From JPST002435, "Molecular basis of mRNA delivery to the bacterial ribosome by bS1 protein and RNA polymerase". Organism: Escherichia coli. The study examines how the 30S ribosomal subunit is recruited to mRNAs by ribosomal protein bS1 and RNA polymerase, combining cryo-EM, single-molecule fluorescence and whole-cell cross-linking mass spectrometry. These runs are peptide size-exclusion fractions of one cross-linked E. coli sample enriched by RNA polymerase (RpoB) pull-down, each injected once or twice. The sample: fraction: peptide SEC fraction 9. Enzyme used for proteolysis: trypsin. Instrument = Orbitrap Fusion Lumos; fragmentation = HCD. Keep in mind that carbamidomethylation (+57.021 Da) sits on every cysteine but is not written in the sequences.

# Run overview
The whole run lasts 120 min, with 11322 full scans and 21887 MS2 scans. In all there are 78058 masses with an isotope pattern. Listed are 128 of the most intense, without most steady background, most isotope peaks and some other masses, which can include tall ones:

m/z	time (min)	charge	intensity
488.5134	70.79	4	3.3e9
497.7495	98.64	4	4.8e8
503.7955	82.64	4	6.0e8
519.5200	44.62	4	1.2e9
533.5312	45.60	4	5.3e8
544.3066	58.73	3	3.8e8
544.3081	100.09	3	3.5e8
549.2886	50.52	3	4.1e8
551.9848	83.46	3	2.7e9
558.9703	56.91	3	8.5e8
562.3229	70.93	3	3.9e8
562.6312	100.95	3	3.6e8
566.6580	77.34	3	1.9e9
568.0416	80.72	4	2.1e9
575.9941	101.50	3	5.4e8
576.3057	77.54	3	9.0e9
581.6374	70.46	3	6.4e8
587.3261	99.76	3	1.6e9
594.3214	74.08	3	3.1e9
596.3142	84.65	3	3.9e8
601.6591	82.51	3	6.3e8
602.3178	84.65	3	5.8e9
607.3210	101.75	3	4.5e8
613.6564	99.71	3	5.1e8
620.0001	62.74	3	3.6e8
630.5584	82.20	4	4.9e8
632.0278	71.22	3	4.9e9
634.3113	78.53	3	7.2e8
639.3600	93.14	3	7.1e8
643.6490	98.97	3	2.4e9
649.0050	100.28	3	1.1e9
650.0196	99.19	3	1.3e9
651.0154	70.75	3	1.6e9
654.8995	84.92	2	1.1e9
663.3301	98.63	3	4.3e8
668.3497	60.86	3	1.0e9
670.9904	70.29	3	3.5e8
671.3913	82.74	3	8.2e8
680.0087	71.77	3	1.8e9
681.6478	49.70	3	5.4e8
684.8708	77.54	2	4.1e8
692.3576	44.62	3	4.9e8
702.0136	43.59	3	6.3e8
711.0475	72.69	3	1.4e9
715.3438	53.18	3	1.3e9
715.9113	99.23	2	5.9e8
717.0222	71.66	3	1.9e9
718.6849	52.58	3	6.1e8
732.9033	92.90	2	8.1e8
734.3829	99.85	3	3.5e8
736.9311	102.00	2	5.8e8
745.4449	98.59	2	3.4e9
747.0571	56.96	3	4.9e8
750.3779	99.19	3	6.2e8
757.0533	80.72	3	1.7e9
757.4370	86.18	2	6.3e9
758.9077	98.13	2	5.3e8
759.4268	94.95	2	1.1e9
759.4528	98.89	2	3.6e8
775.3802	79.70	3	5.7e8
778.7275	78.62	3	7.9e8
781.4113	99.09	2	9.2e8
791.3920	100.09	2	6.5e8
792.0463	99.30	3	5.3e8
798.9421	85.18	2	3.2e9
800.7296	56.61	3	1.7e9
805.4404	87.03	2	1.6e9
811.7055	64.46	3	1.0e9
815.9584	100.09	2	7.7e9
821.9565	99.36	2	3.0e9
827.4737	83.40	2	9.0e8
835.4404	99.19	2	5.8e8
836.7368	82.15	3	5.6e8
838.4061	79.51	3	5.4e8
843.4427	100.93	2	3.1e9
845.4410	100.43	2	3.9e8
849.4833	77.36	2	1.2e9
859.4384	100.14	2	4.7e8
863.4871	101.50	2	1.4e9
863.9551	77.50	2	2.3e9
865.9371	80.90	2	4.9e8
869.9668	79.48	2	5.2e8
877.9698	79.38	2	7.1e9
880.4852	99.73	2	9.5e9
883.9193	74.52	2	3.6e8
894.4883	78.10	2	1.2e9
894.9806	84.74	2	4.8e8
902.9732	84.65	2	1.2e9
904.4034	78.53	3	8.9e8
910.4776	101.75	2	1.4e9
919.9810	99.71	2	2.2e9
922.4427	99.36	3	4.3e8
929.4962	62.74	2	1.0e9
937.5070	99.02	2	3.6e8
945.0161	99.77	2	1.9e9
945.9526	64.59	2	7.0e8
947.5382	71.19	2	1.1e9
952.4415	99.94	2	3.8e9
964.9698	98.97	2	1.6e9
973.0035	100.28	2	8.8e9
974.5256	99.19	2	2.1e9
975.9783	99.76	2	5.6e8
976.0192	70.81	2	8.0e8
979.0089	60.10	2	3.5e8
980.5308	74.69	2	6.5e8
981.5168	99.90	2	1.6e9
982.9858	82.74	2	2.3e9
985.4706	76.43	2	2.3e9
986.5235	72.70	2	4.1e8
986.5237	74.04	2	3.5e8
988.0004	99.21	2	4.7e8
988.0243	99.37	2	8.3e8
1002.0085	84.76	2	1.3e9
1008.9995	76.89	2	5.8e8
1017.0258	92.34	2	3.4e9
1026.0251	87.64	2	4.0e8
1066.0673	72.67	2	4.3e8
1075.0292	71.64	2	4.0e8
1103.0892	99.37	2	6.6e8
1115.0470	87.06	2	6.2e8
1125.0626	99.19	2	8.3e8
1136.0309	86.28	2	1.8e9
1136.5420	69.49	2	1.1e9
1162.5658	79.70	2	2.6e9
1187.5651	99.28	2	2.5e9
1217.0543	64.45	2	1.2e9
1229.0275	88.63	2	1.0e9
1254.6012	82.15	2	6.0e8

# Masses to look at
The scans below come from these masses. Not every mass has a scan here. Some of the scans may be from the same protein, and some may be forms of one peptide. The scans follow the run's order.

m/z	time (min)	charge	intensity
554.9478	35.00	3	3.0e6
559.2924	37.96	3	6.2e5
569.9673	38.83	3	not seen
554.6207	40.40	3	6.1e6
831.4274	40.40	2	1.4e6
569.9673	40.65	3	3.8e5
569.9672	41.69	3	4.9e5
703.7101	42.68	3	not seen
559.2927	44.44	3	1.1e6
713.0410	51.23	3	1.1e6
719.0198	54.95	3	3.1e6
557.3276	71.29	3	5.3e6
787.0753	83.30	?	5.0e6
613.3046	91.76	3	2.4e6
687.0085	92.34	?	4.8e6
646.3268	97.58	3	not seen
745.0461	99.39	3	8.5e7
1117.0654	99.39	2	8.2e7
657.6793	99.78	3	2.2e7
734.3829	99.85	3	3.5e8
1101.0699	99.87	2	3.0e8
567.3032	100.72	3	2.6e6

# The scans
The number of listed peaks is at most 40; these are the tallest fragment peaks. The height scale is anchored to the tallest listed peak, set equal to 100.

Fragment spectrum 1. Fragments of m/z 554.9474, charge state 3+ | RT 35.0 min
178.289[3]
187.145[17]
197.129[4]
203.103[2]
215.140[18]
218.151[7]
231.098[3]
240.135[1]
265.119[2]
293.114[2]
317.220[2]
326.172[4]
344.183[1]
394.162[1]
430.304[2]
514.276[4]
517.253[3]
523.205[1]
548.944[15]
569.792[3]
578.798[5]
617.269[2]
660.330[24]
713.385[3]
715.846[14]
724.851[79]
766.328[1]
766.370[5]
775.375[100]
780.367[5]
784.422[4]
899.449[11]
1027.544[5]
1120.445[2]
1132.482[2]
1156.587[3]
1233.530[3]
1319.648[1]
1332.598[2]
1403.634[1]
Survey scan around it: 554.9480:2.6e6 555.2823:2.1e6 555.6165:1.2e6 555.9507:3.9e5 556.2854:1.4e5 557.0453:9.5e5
Assignments: 218.151 is y2, 317.220 is y3, 430.304 is y4, 713.385 is y7, 784.422 is y8, 899.449 is y9, 1027.544 is y10, 514.276 is y10(2+), 1156.587 is y11, 578.798 is y11(2+), 1319.648 is y12, 660.330 is y12(2+), 724.851 is y13(2+), 775.375 is y14(2+), 517.253 is y14(3+), 215.140 is b2, 344.183 is b3, 1233.530 is b11, 617.269 is b11(2+), 569.792 is y11-18(2+), 715.846 is y13-18(2+), 766.370 is y14-18(2+), 197.129 is b2-18, 326.172 is b3-18, 187.145 is a2, 548.944 is precursor-18(3+), 203.103 is internal-TE-28, 231.098 is internal-TE, 265.119 is internal-EY-28, 293.114 is internal-EY, 394.162 is internal-TEY, 523.205 is internal-TEYE
Suggested sequence: ITEYEKDAN(-17.03)GELVAK [0.70]

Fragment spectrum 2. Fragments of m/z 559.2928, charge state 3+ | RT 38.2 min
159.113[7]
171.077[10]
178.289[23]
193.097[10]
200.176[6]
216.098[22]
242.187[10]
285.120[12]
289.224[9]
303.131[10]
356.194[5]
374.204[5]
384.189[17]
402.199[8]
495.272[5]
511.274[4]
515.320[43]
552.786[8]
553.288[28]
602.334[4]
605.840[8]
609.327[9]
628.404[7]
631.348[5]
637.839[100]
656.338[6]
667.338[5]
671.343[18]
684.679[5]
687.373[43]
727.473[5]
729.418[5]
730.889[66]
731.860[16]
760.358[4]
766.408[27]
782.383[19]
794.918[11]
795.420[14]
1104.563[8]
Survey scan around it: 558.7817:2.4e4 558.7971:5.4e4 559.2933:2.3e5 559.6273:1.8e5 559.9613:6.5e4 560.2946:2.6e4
Assignments: 289.224 is y2, 515.320 is y4, 628.404 is y5, 727.473 is y6, 495.272 is y8(2+), 1104.563 is y9, 552.786 is y9(2+), 609.327 is y10(2+), 637.839 is y11(2+), 687.373 is y12(2+), 730.889 is y13(2+), 766.408 is y14(2+), 511.274 is y14(3+), 794.918 is y15(2+), 216.098 is b3, 303.131 is b4, 402.199 is b5, 605.840 is y11-64(2+), 285.120 is b4-18, 384.189 is b5-18, 374.204 is a5, 553.288 is precursor-18(3+), 795.420 is y15(2+) M+1
Suggested sequence: SGASVGIDDM(+15.99)VIPEK(+14.02)K [0.55] or SGASVGIDDM(+15.99)VIPE(+14.02)KK [0.25] or SGASVGIDDM(+15.99)VIPEKK(+14.02) [0.05]
Too few site-determining ions to place the modification firmly.

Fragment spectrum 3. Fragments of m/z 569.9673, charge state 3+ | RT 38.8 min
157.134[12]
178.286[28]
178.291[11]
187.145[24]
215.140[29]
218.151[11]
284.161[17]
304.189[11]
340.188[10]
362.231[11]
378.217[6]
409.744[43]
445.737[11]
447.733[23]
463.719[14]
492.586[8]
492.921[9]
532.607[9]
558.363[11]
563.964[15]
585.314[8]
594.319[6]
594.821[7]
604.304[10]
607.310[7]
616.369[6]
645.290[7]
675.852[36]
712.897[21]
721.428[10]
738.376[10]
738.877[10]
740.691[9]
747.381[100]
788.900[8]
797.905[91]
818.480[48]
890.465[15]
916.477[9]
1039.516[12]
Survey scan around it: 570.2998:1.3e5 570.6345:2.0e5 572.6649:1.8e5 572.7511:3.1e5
Assignments: 218.151 is y2, 616.369 is y6, 916.477 is y9, 594.319 is y11(2+), 675.852 is y12(2+), 747.381 is y13(2+), 797.905 is y14(2+), 215.140 is b2, 585.314 is y11-18(2+), 738.376 is y13-18(2+), 788.900 is y14-18(2+), 340.188 is b3-18, 187.145 is a2, 563.964 is precursor-18(3+), 594.821 is y11(2+) M+1, 738.877 is y13-18(2+) M+1
Suggested sequence: ITE(+14.02)YE(+14.02)KDANGELVAK [0.75] or ITE(+14.02)YEK(+14.02)DANGELVAK [0.15]
Too few site-determining ions to place the modification firmly.

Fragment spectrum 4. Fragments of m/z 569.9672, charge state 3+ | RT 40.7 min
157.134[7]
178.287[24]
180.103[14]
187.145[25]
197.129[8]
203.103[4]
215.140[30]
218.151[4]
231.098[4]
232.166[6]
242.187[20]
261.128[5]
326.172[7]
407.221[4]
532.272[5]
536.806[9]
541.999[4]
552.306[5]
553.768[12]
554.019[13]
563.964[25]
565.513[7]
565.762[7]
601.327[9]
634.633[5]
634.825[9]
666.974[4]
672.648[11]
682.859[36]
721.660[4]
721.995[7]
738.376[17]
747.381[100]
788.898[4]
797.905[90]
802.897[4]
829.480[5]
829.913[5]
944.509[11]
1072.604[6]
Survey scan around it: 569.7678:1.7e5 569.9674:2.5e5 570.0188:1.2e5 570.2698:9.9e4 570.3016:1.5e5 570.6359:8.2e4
Assignments: none
Suggested sequence: unassigned

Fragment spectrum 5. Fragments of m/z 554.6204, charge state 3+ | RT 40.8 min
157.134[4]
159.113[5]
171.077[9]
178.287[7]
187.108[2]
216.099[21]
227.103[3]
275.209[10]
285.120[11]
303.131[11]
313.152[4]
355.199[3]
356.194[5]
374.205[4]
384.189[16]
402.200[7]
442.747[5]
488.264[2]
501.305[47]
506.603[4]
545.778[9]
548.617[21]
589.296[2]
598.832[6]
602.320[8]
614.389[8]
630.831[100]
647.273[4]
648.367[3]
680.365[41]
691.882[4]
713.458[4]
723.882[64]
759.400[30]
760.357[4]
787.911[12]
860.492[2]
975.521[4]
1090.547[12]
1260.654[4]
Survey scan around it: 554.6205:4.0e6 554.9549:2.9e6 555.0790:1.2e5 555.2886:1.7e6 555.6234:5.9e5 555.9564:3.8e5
Assignments: 275.209 is y2, 501.305 is y4, 614.389 is y5, 713.458 is y6, 860.492 is y7, 975.521 is y8, 488.264 is y8(2+), 1090.547 is y9, 545.778 is y9(2+), 602.320 is y10(2+), 1260.654 is y11, 630.831 is y11(2+), 680.365 is y12(2+), 723.882 is y13(2+), 759.400 is y14(2+), 506.603 is y14(3+), 787.911 is y15(2+), 216.099 is b3, 303.131 is b4, 402.200 is b5, 598.832 is y11-64(2+), 648.367 is y12-64(2+), 691.882 is y13-64(2+), 285.120 is b4-18, 384.189 is b5-18, 374.205 is a5, 548.617 is precursor-18(3+), 159.113 is internal-SV-28, 187.108 is internal-SV, 227.103 is internal-PE, 355.199 is internal-PEK
Suggested sequence: SGASVGIDDM(+15.99)VIPEKK [0.99]

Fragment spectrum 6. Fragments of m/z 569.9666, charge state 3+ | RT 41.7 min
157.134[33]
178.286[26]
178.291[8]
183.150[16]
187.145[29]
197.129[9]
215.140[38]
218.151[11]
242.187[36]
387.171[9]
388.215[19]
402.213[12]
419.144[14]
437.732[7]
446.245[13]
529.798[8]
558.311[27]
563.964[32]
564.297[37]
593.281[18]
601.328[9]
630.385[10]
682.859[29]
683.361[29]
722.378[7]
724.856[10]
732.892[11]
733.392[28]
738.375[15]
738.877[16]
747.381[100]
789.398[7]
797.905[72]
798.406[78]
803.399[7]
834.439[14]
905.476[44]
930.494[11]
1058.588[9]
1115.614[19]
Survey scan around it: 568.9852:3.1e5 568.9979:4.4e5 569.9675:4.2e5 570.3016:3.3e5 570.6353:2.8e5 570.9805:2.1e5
Assignments: 218.151 is y2, 630.385 is y6, 930.494 is y9, 1058.588 is y10, 529.798 is y10(2+), 601.328 is y11(2+), 682.859 is y12(2+), 747.381 is y13(2+), 797.905 is y14(2+), 215.140 is b2, 738.375 is y13-18(2+), 789.398 is y14-17(2+), 197.129 is b2-18, 187.145 is a2, 563.964 is precursor-18(3+), 564.297 is precursor-17(3+), 683.361 is y12(2+) M+1, 738.877 is y13-18(2+) M+1, 798.406 is y14(2+) M+1
Suggested sequence: ITEYE(+14.02)KDANGE(+14.02)LVAK [0.85]

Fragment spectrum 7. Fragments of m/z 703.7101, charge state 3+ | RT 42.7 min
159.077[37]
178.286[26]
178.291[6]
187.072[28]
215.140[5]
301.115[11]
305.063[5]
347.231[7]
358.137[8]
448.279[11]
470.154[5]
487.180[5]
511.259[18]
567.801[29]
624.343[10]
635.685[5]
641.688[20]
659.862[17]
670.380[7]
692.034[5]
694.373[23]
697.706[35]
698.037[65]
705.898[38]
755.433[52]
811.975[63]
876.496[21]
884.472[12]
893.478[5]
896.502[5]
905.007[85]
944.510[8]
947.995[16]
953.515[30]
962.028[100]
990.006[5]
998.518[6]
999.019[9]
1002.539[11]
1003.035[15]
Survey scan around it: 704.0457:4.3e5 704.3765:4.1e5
Against scan 6, this peptide measures about 401.23 Da heavier. Shared peaks include scan 6's b2. Moved by the same mass, divided by the ion's charge: scan 6's y13(2+) to 947.995 (y17(2+) here), y14(2+) to 998.518 (y18(2+) here).
Assignments: 347.231 is y3, 448.279 is y4, 947.995 is y17(2+), 998.518 is y18(2+), 215.140 is b2, 990.006 is y18-17(2+), 697.706 is precursor-18(3+), 698.037 is precursor-17(3+), 999.019 is y18(2+) M+1
Suggested sequence: ITEYEKDANGELVAKTSLK [0.60]

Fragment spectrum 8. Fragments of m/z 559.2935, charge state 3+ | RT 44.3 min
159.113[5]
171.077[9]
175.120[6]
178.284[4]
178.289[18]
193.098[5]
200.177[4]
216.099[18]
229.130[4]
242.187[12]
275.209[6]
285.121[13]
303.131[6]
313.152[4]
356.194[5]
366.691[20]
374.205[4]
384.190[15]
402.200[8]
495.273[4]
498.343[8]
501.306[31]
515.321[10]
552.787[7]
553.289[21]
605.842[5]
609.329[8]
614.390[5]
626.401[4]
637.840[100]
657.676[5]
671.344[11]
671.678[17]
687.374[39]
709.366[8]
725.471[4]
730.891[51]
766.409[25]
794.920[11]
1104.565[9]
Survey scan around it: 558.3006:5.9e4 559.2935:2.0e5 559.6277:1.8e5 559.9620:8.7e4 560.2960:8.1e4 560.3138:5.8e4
Assignments: none
Suggested sequence: no reliable match

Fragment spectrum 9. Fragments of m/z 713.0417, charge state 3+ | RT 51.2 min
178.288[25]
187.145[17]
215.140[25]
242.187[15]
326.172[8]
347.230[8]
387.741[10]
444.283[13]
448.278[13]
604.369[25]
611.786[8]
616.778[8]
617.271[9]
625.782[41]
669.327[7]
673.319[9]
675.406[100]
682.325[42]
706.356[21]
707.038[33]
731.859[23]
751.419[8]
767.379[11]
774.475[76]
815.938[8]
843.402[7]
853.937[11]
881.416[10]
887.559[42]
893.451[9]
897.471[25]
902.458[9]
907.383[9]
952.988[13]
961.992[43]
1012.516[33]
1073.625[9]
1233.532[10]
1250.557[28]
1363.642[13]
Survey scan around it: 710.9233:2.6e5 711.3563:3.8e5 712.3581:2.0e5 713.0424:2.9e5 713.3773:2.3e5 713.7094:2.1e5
Compared with scan 6, this peptide measures about 429.23 Da heavier. Shared peaks include that scan's b2. Shifted by that mass, divided by the ion's charge: scan 6's y11(2+) to 815.938 (y15(2+) here), y12(2+) to 897.471 (y16(2+) here), y13(2+) to 961.992 (y17(2+) here), y14(2+) to 1012.516 (y18(2+) here).
Assignments: 347.230 is y3, 448.278 is y4, 604.369 is y5, 675.406 is y6, 774.475 is y7, 387.741 is y7(2+), 887.559 is y8, 444.283 is y8(2+), 1073.625 is y10, 751.419 is y14(2+), 815.938 is y15(2+), 897.471 is y16(2+), 961.992 is y17(2+), 1012.516 is y18(2+), 215.140 is b2, 1250.557 is b11, 625.782 is b11(2+), 1363.642 is b12, 682.325 is b12(2+), 731.859 is b13(2+), 767.379 is b14(2+), 242.187 is y2-18, 952.988 is y17-18(2+), 326.172 is b3-18, 1233.532 is b11-17, 616.778 is b11-18(2+), 617.271 is b11-17(2+), 673.319 is b12-18(2+), 187.145 is a2, 707.038 is precursor-18(3+)
Suggested sequence: ITEYEKDANGELVAK(+27.99)TSLK [0.90]

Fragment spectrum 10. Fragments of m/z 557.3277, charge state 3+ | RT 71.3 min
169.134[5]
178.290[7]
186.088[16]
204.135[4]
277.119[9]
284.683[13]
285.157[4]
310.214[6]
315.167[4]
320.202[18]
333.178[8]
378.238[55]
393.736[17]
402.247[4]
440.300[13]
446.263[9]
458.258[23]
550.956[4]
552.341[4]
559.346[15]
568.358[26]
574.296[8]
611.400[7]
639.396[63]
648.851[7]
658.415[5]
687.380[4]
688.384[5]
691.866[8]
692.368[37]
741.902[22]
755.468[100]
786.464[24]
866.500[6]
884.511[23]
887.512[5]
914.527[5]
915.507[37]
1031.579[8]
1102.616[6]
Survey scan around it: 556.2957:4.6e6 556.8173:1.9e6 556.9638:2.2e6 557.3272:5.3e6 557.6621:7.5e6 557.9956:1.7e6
Assignments: 204.135 is y2, 333.178 is y3, 446.263 is y4, 559.346 is y5, 658.415 is y6, 755.468 is y7, 378.238 is y7(2+), 884.511 is y8, 1031.579 is y9, 1102.616 is y10, 440.300 is b4, 568.358 is b5, 284.683 is b5(2+), 639.396 is b6, 320.202 is b6(2+), 786.464 is b7, 393.736 is b7(2+), 915.507 is b8, 458.258 is b8(2+), 315.167 is y3-18, 866.500 is y8-18, 611.400 is a6, 887.512 is a8, 277.119 is internal-FE, 310.214 is internal-PVL, 552.341 is internal-PVLIE
Suggested sequence: RLGIQAFEPVLIEGK [0.99]

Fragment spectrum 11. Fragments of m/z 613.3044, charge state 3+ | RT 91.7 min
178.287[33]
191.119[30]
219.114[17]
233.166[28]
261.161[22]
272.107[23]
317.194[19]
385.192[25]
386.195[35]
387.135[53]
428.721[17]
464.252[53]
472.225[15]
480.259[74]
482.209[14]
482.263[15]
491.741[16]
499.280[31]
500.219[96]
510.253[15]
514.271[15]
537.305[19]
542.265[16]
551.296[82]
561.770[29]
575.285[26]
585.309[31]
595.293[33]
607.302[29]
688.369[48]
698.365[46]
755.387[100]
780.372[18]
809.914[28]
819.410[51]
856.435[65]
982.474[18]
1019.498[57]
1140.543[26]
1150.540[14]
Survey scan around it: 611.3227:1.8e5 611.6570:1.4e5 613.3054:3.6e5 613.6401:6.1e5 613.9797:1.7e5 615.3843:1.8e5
Assignments: 317.194 is y3, 480.259 is y4, 551.296 is y5, 698.365 is y6, 755.387 is y7, 856.435 is y8, 428.721 is y8(2+), 1019.498 is y9, 510.253 is y9(2+), 1150.540 is y10, 261.161 is b2, 575.285 is b5, 688.369 is b6, 819.410 is b7, 982.474 is b8, 1140.543 is b10, 780.372 is y14-18(2+), 233.166 is a2, 607.302 is precursor-18(3+), 191.119 is internal-FA-28, 219.114 is internal-FA
Suggested sequence: IFADQIMYTGFAYAAR [0.99]

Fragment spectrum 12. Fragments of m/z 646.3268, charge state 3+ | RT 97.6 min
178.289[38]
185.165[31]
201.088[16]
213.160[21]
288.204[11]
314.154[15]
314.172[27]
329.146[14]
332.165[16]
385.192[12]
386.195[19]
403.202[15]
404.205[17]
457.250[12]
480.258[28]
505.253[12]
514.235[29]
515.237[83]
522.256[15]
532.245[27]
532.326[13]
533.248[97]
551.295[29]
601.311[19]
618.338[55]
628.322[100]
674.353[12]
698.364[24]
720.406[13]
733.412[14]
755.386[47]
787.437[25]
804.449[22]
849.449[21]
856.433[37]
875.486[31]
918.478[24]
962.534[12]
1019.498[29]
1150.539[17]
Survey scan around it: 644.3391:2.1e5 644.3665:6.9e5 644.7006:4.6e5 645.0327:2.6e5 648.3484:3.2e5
Relative to scan 11, this peptide measures about 99.07 Da heavier. Recurring here: scan 11's y4, y5, y6, y7, y8, y9 and y10. Moved by the same mass: that scan's b5 to 674.353 (b6 here), b6 to 787.437 (b7 here), b7 to 918.478 (b8 here).
Assignments: 480.258 is y4, 551.295 is y5, 698.364 is y6, 755.386 is y7, 856.433 is y8, 1019.498 is y9, 1150.539 is y10, 213.160 is b2, 674.353 is b6, 787.437 is b7, 918.478 is b8, 185.165 is a2
Suggested sequence: VIFADQIMYTGFAYAAR [0.99]

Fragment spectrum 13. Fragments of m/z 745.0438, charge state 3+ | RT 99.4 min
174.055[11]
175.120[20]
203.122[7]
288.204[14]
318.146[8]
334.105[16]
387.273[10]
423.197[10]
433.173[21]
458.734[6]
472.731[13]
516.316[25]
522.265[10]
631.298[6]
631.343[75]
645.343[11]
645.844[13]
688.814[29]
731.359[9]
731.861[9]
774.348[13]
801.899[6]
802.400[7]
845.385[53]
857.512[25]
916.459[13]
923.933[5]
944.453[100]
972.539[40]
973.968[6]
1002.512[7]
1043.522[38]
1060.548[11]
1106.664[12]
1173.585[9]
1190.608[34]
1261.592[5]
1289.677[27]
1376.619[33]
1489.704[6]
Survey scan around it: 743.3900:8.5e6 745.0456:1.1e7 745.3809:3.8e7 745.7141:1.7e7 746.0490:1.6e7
Assignments: 175.120 is y1, 288.204 is y2, 387.273 is y3, 516.316 is y4, 631.343 is y5, 857.512 is y7, 972.539 is y8, 1190.608 is y9, 1289.677 is y10, 645.343 is y10(2+), 774.348 is b6, 845.385 is b7, 423.197 is b7(2+), 944.453 is b8, 472.731 is b8(2+), 1043.522 is b9, 522.265 is b9(2+), 1261.592 is b10, 631.298 is b10(2+), 1376.619 is b11, 688.814 is b11(2+), 1489.704 is b12, 801.899 is b13(2+), 923.933 is b15(2+), 1173.585 is y9-17, 203.122 is a2, 916.459 is a8, 318.146 is internal-VW(+31.99), 334.105 is internal-W(+31.99)D, 433.173 is internal-VW(+31.99)D, 645.844 is y10(2+) M+1, 802.400 is b13(2+) M+1
Suggested sequence: MVEREEAVVW(+31.99)DILDEVIR [0.90]

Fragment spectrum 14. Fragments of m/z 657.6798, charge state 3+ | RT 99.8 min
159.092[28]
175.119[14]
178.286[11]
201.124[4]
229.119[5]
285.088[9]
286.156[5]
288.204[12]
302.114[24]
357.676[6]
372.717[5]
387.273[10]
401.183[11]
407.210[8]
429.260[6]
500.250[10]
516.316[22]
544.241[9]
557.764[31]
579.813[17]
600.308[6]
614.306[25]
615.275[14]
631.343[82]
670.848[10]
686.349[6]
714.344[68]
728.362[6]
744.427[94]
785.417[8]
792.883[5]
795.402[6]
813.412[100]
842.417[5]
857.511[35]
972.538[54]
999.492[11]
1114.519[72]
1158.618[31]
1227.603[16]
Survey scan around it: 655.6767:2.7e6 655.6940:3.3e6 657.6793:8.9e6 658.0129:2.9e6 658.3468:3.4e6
Compared with scan 13, this peptide measures about 262.09 Da lighter. Recurring here: scan 13's y1, y2, y3, y4, y5, y7 and y8. Shifted by that mass, divided by the ion's charge: that scan's b10 to 999.492 (b8 here), b10(2+) to 500.250 (b8(2+) here), b11 to 1114.519 (b9 here), b11(2+) to 557.764 (b9(2+) here), b12 to 1227.603 (b10 here).
Assignments: 175.119 is y1, 288.204 is y2, 387.273 is y3, 516.316 is y4, 631.343 is y5, 744.427 is y6, 372.717 is y6(2+), 857.511 is y7, 429.260 is y7(2+), 972.538 is y8, 1158.618 is y9, 579.813 is y9(2+), 286.156 is b2, 544.241 is b4, 615.275 is b5, 714.344 is b6, 357.676 is b6(2+), 813.412 is b7, 407.210 is b7(2+), 999.492 is b8, 500.250 is b8(2+), 1114.519 is b9, 557.764 is b9(2+), 1227.603 is b10, 614.306 is b10(2+), 670.848 is b11(2+), 728.362 is b12(2+), 792.883 is b13(2+), 842.417 is b14(2+), 795.402 is b7-18, 686.349 is a6, 785.417 is a7, 201.124 is internal-DI-28, 229.119 is internal-DI, 302.114 is internal-WD, 401.183 is internal-VWD, 159.092 is immonium W
Suggested sequence: EREEAVVWDILDEVIR [0.99]

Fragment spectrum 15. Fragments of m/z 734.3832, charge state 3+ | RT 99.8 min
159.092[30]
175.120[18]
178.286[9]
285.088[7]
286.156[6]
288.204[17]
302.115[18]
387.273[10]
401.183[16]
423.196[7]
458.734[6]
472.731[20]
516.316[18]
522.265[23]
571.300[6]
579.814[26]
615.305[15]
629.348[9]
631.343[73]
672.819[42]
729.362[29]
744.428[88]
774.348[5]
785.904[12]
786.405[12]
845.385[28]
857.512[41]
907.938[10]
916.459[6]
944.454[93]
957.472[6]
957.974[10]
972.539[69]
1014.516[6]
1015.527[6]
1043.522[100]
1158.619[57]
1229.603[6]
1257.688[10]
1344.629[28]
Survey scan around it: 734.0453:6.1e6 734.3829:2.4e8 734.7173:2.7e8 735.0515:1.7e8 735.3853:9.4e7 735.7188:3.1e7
Compared with scan 13, this peptide measures about 31.98 Da lighter. Recurring here: scan 13's b9(2+), y1, y2, y3, y4, y5, y7 and y8. Shifted by that mass, divided by the ion's charge: that scan's b10 to 1229.603, b10(2+) to 615.305, b11 to 1344.629, b11(2+) to 672.819, b13(2+) to 785.904.
Assignments: 175.120 is y1, 288.204 is y2, 387.273 is y3, 516.316 is y4, 631.343 is y5, 744.428 is y6, 857.512 is y7, 972.539 is y8, 1158.619 is y9, 579.814 is y9(2+), 1257.688 is y10, 629.348 is y10(2+), 774.348 is b6, 845.385 is b7, 423.196 is b7(2+), 944.454 is b8, 472.731 is b8(2+), 1043.522 is b9, 522.265 is b9(2+), 1229.603 is b10, 615.305 is b10(2+), 1344.629 is b11, 672.819 is b11(2+), 729.362 is b12(2+), 785.904 is b13(2+), 907.938 is b15(2+), 957.472 is b16(2+), 571.300 is y9-17(2+), 916.459 is a8, 1015.527 is a9, 286.156 is internal-VW, 302.115 is internal-WD, 401.183 is internal-VWD, 159.092 is immonium W, 786.405 is b13(2+) M+1, 957.974 is b16(2+) M+1
Suggested sequence: MVEREEAVVWDILDEVIR [0.99]

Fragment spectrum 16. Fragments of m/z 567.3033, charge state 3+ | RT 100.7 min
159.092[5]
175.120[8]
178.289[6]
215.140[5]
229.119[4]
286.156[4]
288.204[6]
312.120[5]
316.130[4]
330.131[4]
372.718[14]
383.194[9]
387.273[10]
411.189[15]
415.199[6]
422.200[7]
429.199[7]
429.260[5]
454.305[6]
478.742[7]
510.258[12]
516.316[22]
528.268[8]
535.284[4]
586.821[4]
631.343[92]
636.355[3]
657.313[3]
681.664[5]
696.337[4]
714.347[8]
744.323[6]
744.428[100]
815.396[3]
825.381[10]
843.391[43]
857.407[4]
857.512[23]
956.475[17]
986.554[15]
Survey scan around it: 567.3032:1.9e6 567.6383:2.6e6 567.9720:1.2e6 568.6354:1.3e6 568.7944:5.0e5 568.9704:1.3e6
Assignments: none
Suggested sequence: none found

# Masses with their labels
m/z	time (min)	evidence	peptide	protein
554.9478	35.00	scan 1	ITEYEKDAN(-17.03)GELVAK (uncertain)	rpoC, if the peptide is right
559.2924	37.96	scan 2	SGASVGIDDM(+15.99)VIPEK(+14.02)K (site uncertain)	rpoC
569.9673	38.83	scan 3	ITE(+14.02)YE(+14.02)KDANGELVAK (site uncertain)	rpoC
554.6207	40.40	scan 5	SGASVGIDDM(+15.99)VIPEKK	rpoC
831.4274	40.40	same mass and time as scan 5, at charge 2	SGASVGIDDM(+15.99)VIPEKK	rpoC
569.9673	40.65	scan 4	unassigned	-
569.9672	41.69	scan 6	ITEYE(+14.02)KDANGE(+14.02)LVAK	rpoC
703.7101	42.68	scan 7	ITEYEKDANGELVAKTSLK (uncertain)	rpoC, if the peptide is right
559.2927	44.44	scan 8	unassigned	-
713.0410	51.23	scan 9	ITEYEKDANGELVAK(+27.99)TSLK	rpoC
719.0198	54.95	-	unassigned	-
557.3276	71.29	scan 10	RLGIQAFEPVLIEGK	rpoC
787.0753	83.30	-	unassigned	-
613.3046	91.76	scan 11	IFADQIMYTGFAYAAR	rpoC
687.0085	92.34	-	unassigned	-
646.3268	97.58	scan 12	VIFADQIMYTGFAYAAR	rpoC
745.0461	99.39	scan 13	MVEREEAVVW(+31.99)DILDEVIR	rpoC
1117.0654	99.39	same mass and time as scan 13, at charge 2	MVEREEAVVW(+31.99)DILDEVIR	rpoC
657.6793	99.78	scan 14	EREEAVVWDILDEVIR	rpoC
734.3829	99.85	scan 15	MVEREEAVVWDILDEVIR	rpoC
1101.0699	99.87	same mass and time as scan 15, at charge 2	MVEREEAVVWDILDEVIR	rpoC
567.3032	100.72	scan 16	unassigned	-

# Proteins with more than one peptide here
- Scans 2, 3, 5, 6, 9, 10, 11, 12, 13, 14 and 15: 8 peptides of DNA-directed RNA polymerase subunit beta' (rpoC, P0A8T8). These scans cover residues 400-417, 431-445, 552-570 and 618-650 of its 1407 residues. Scans 1 and 7 may belong here too.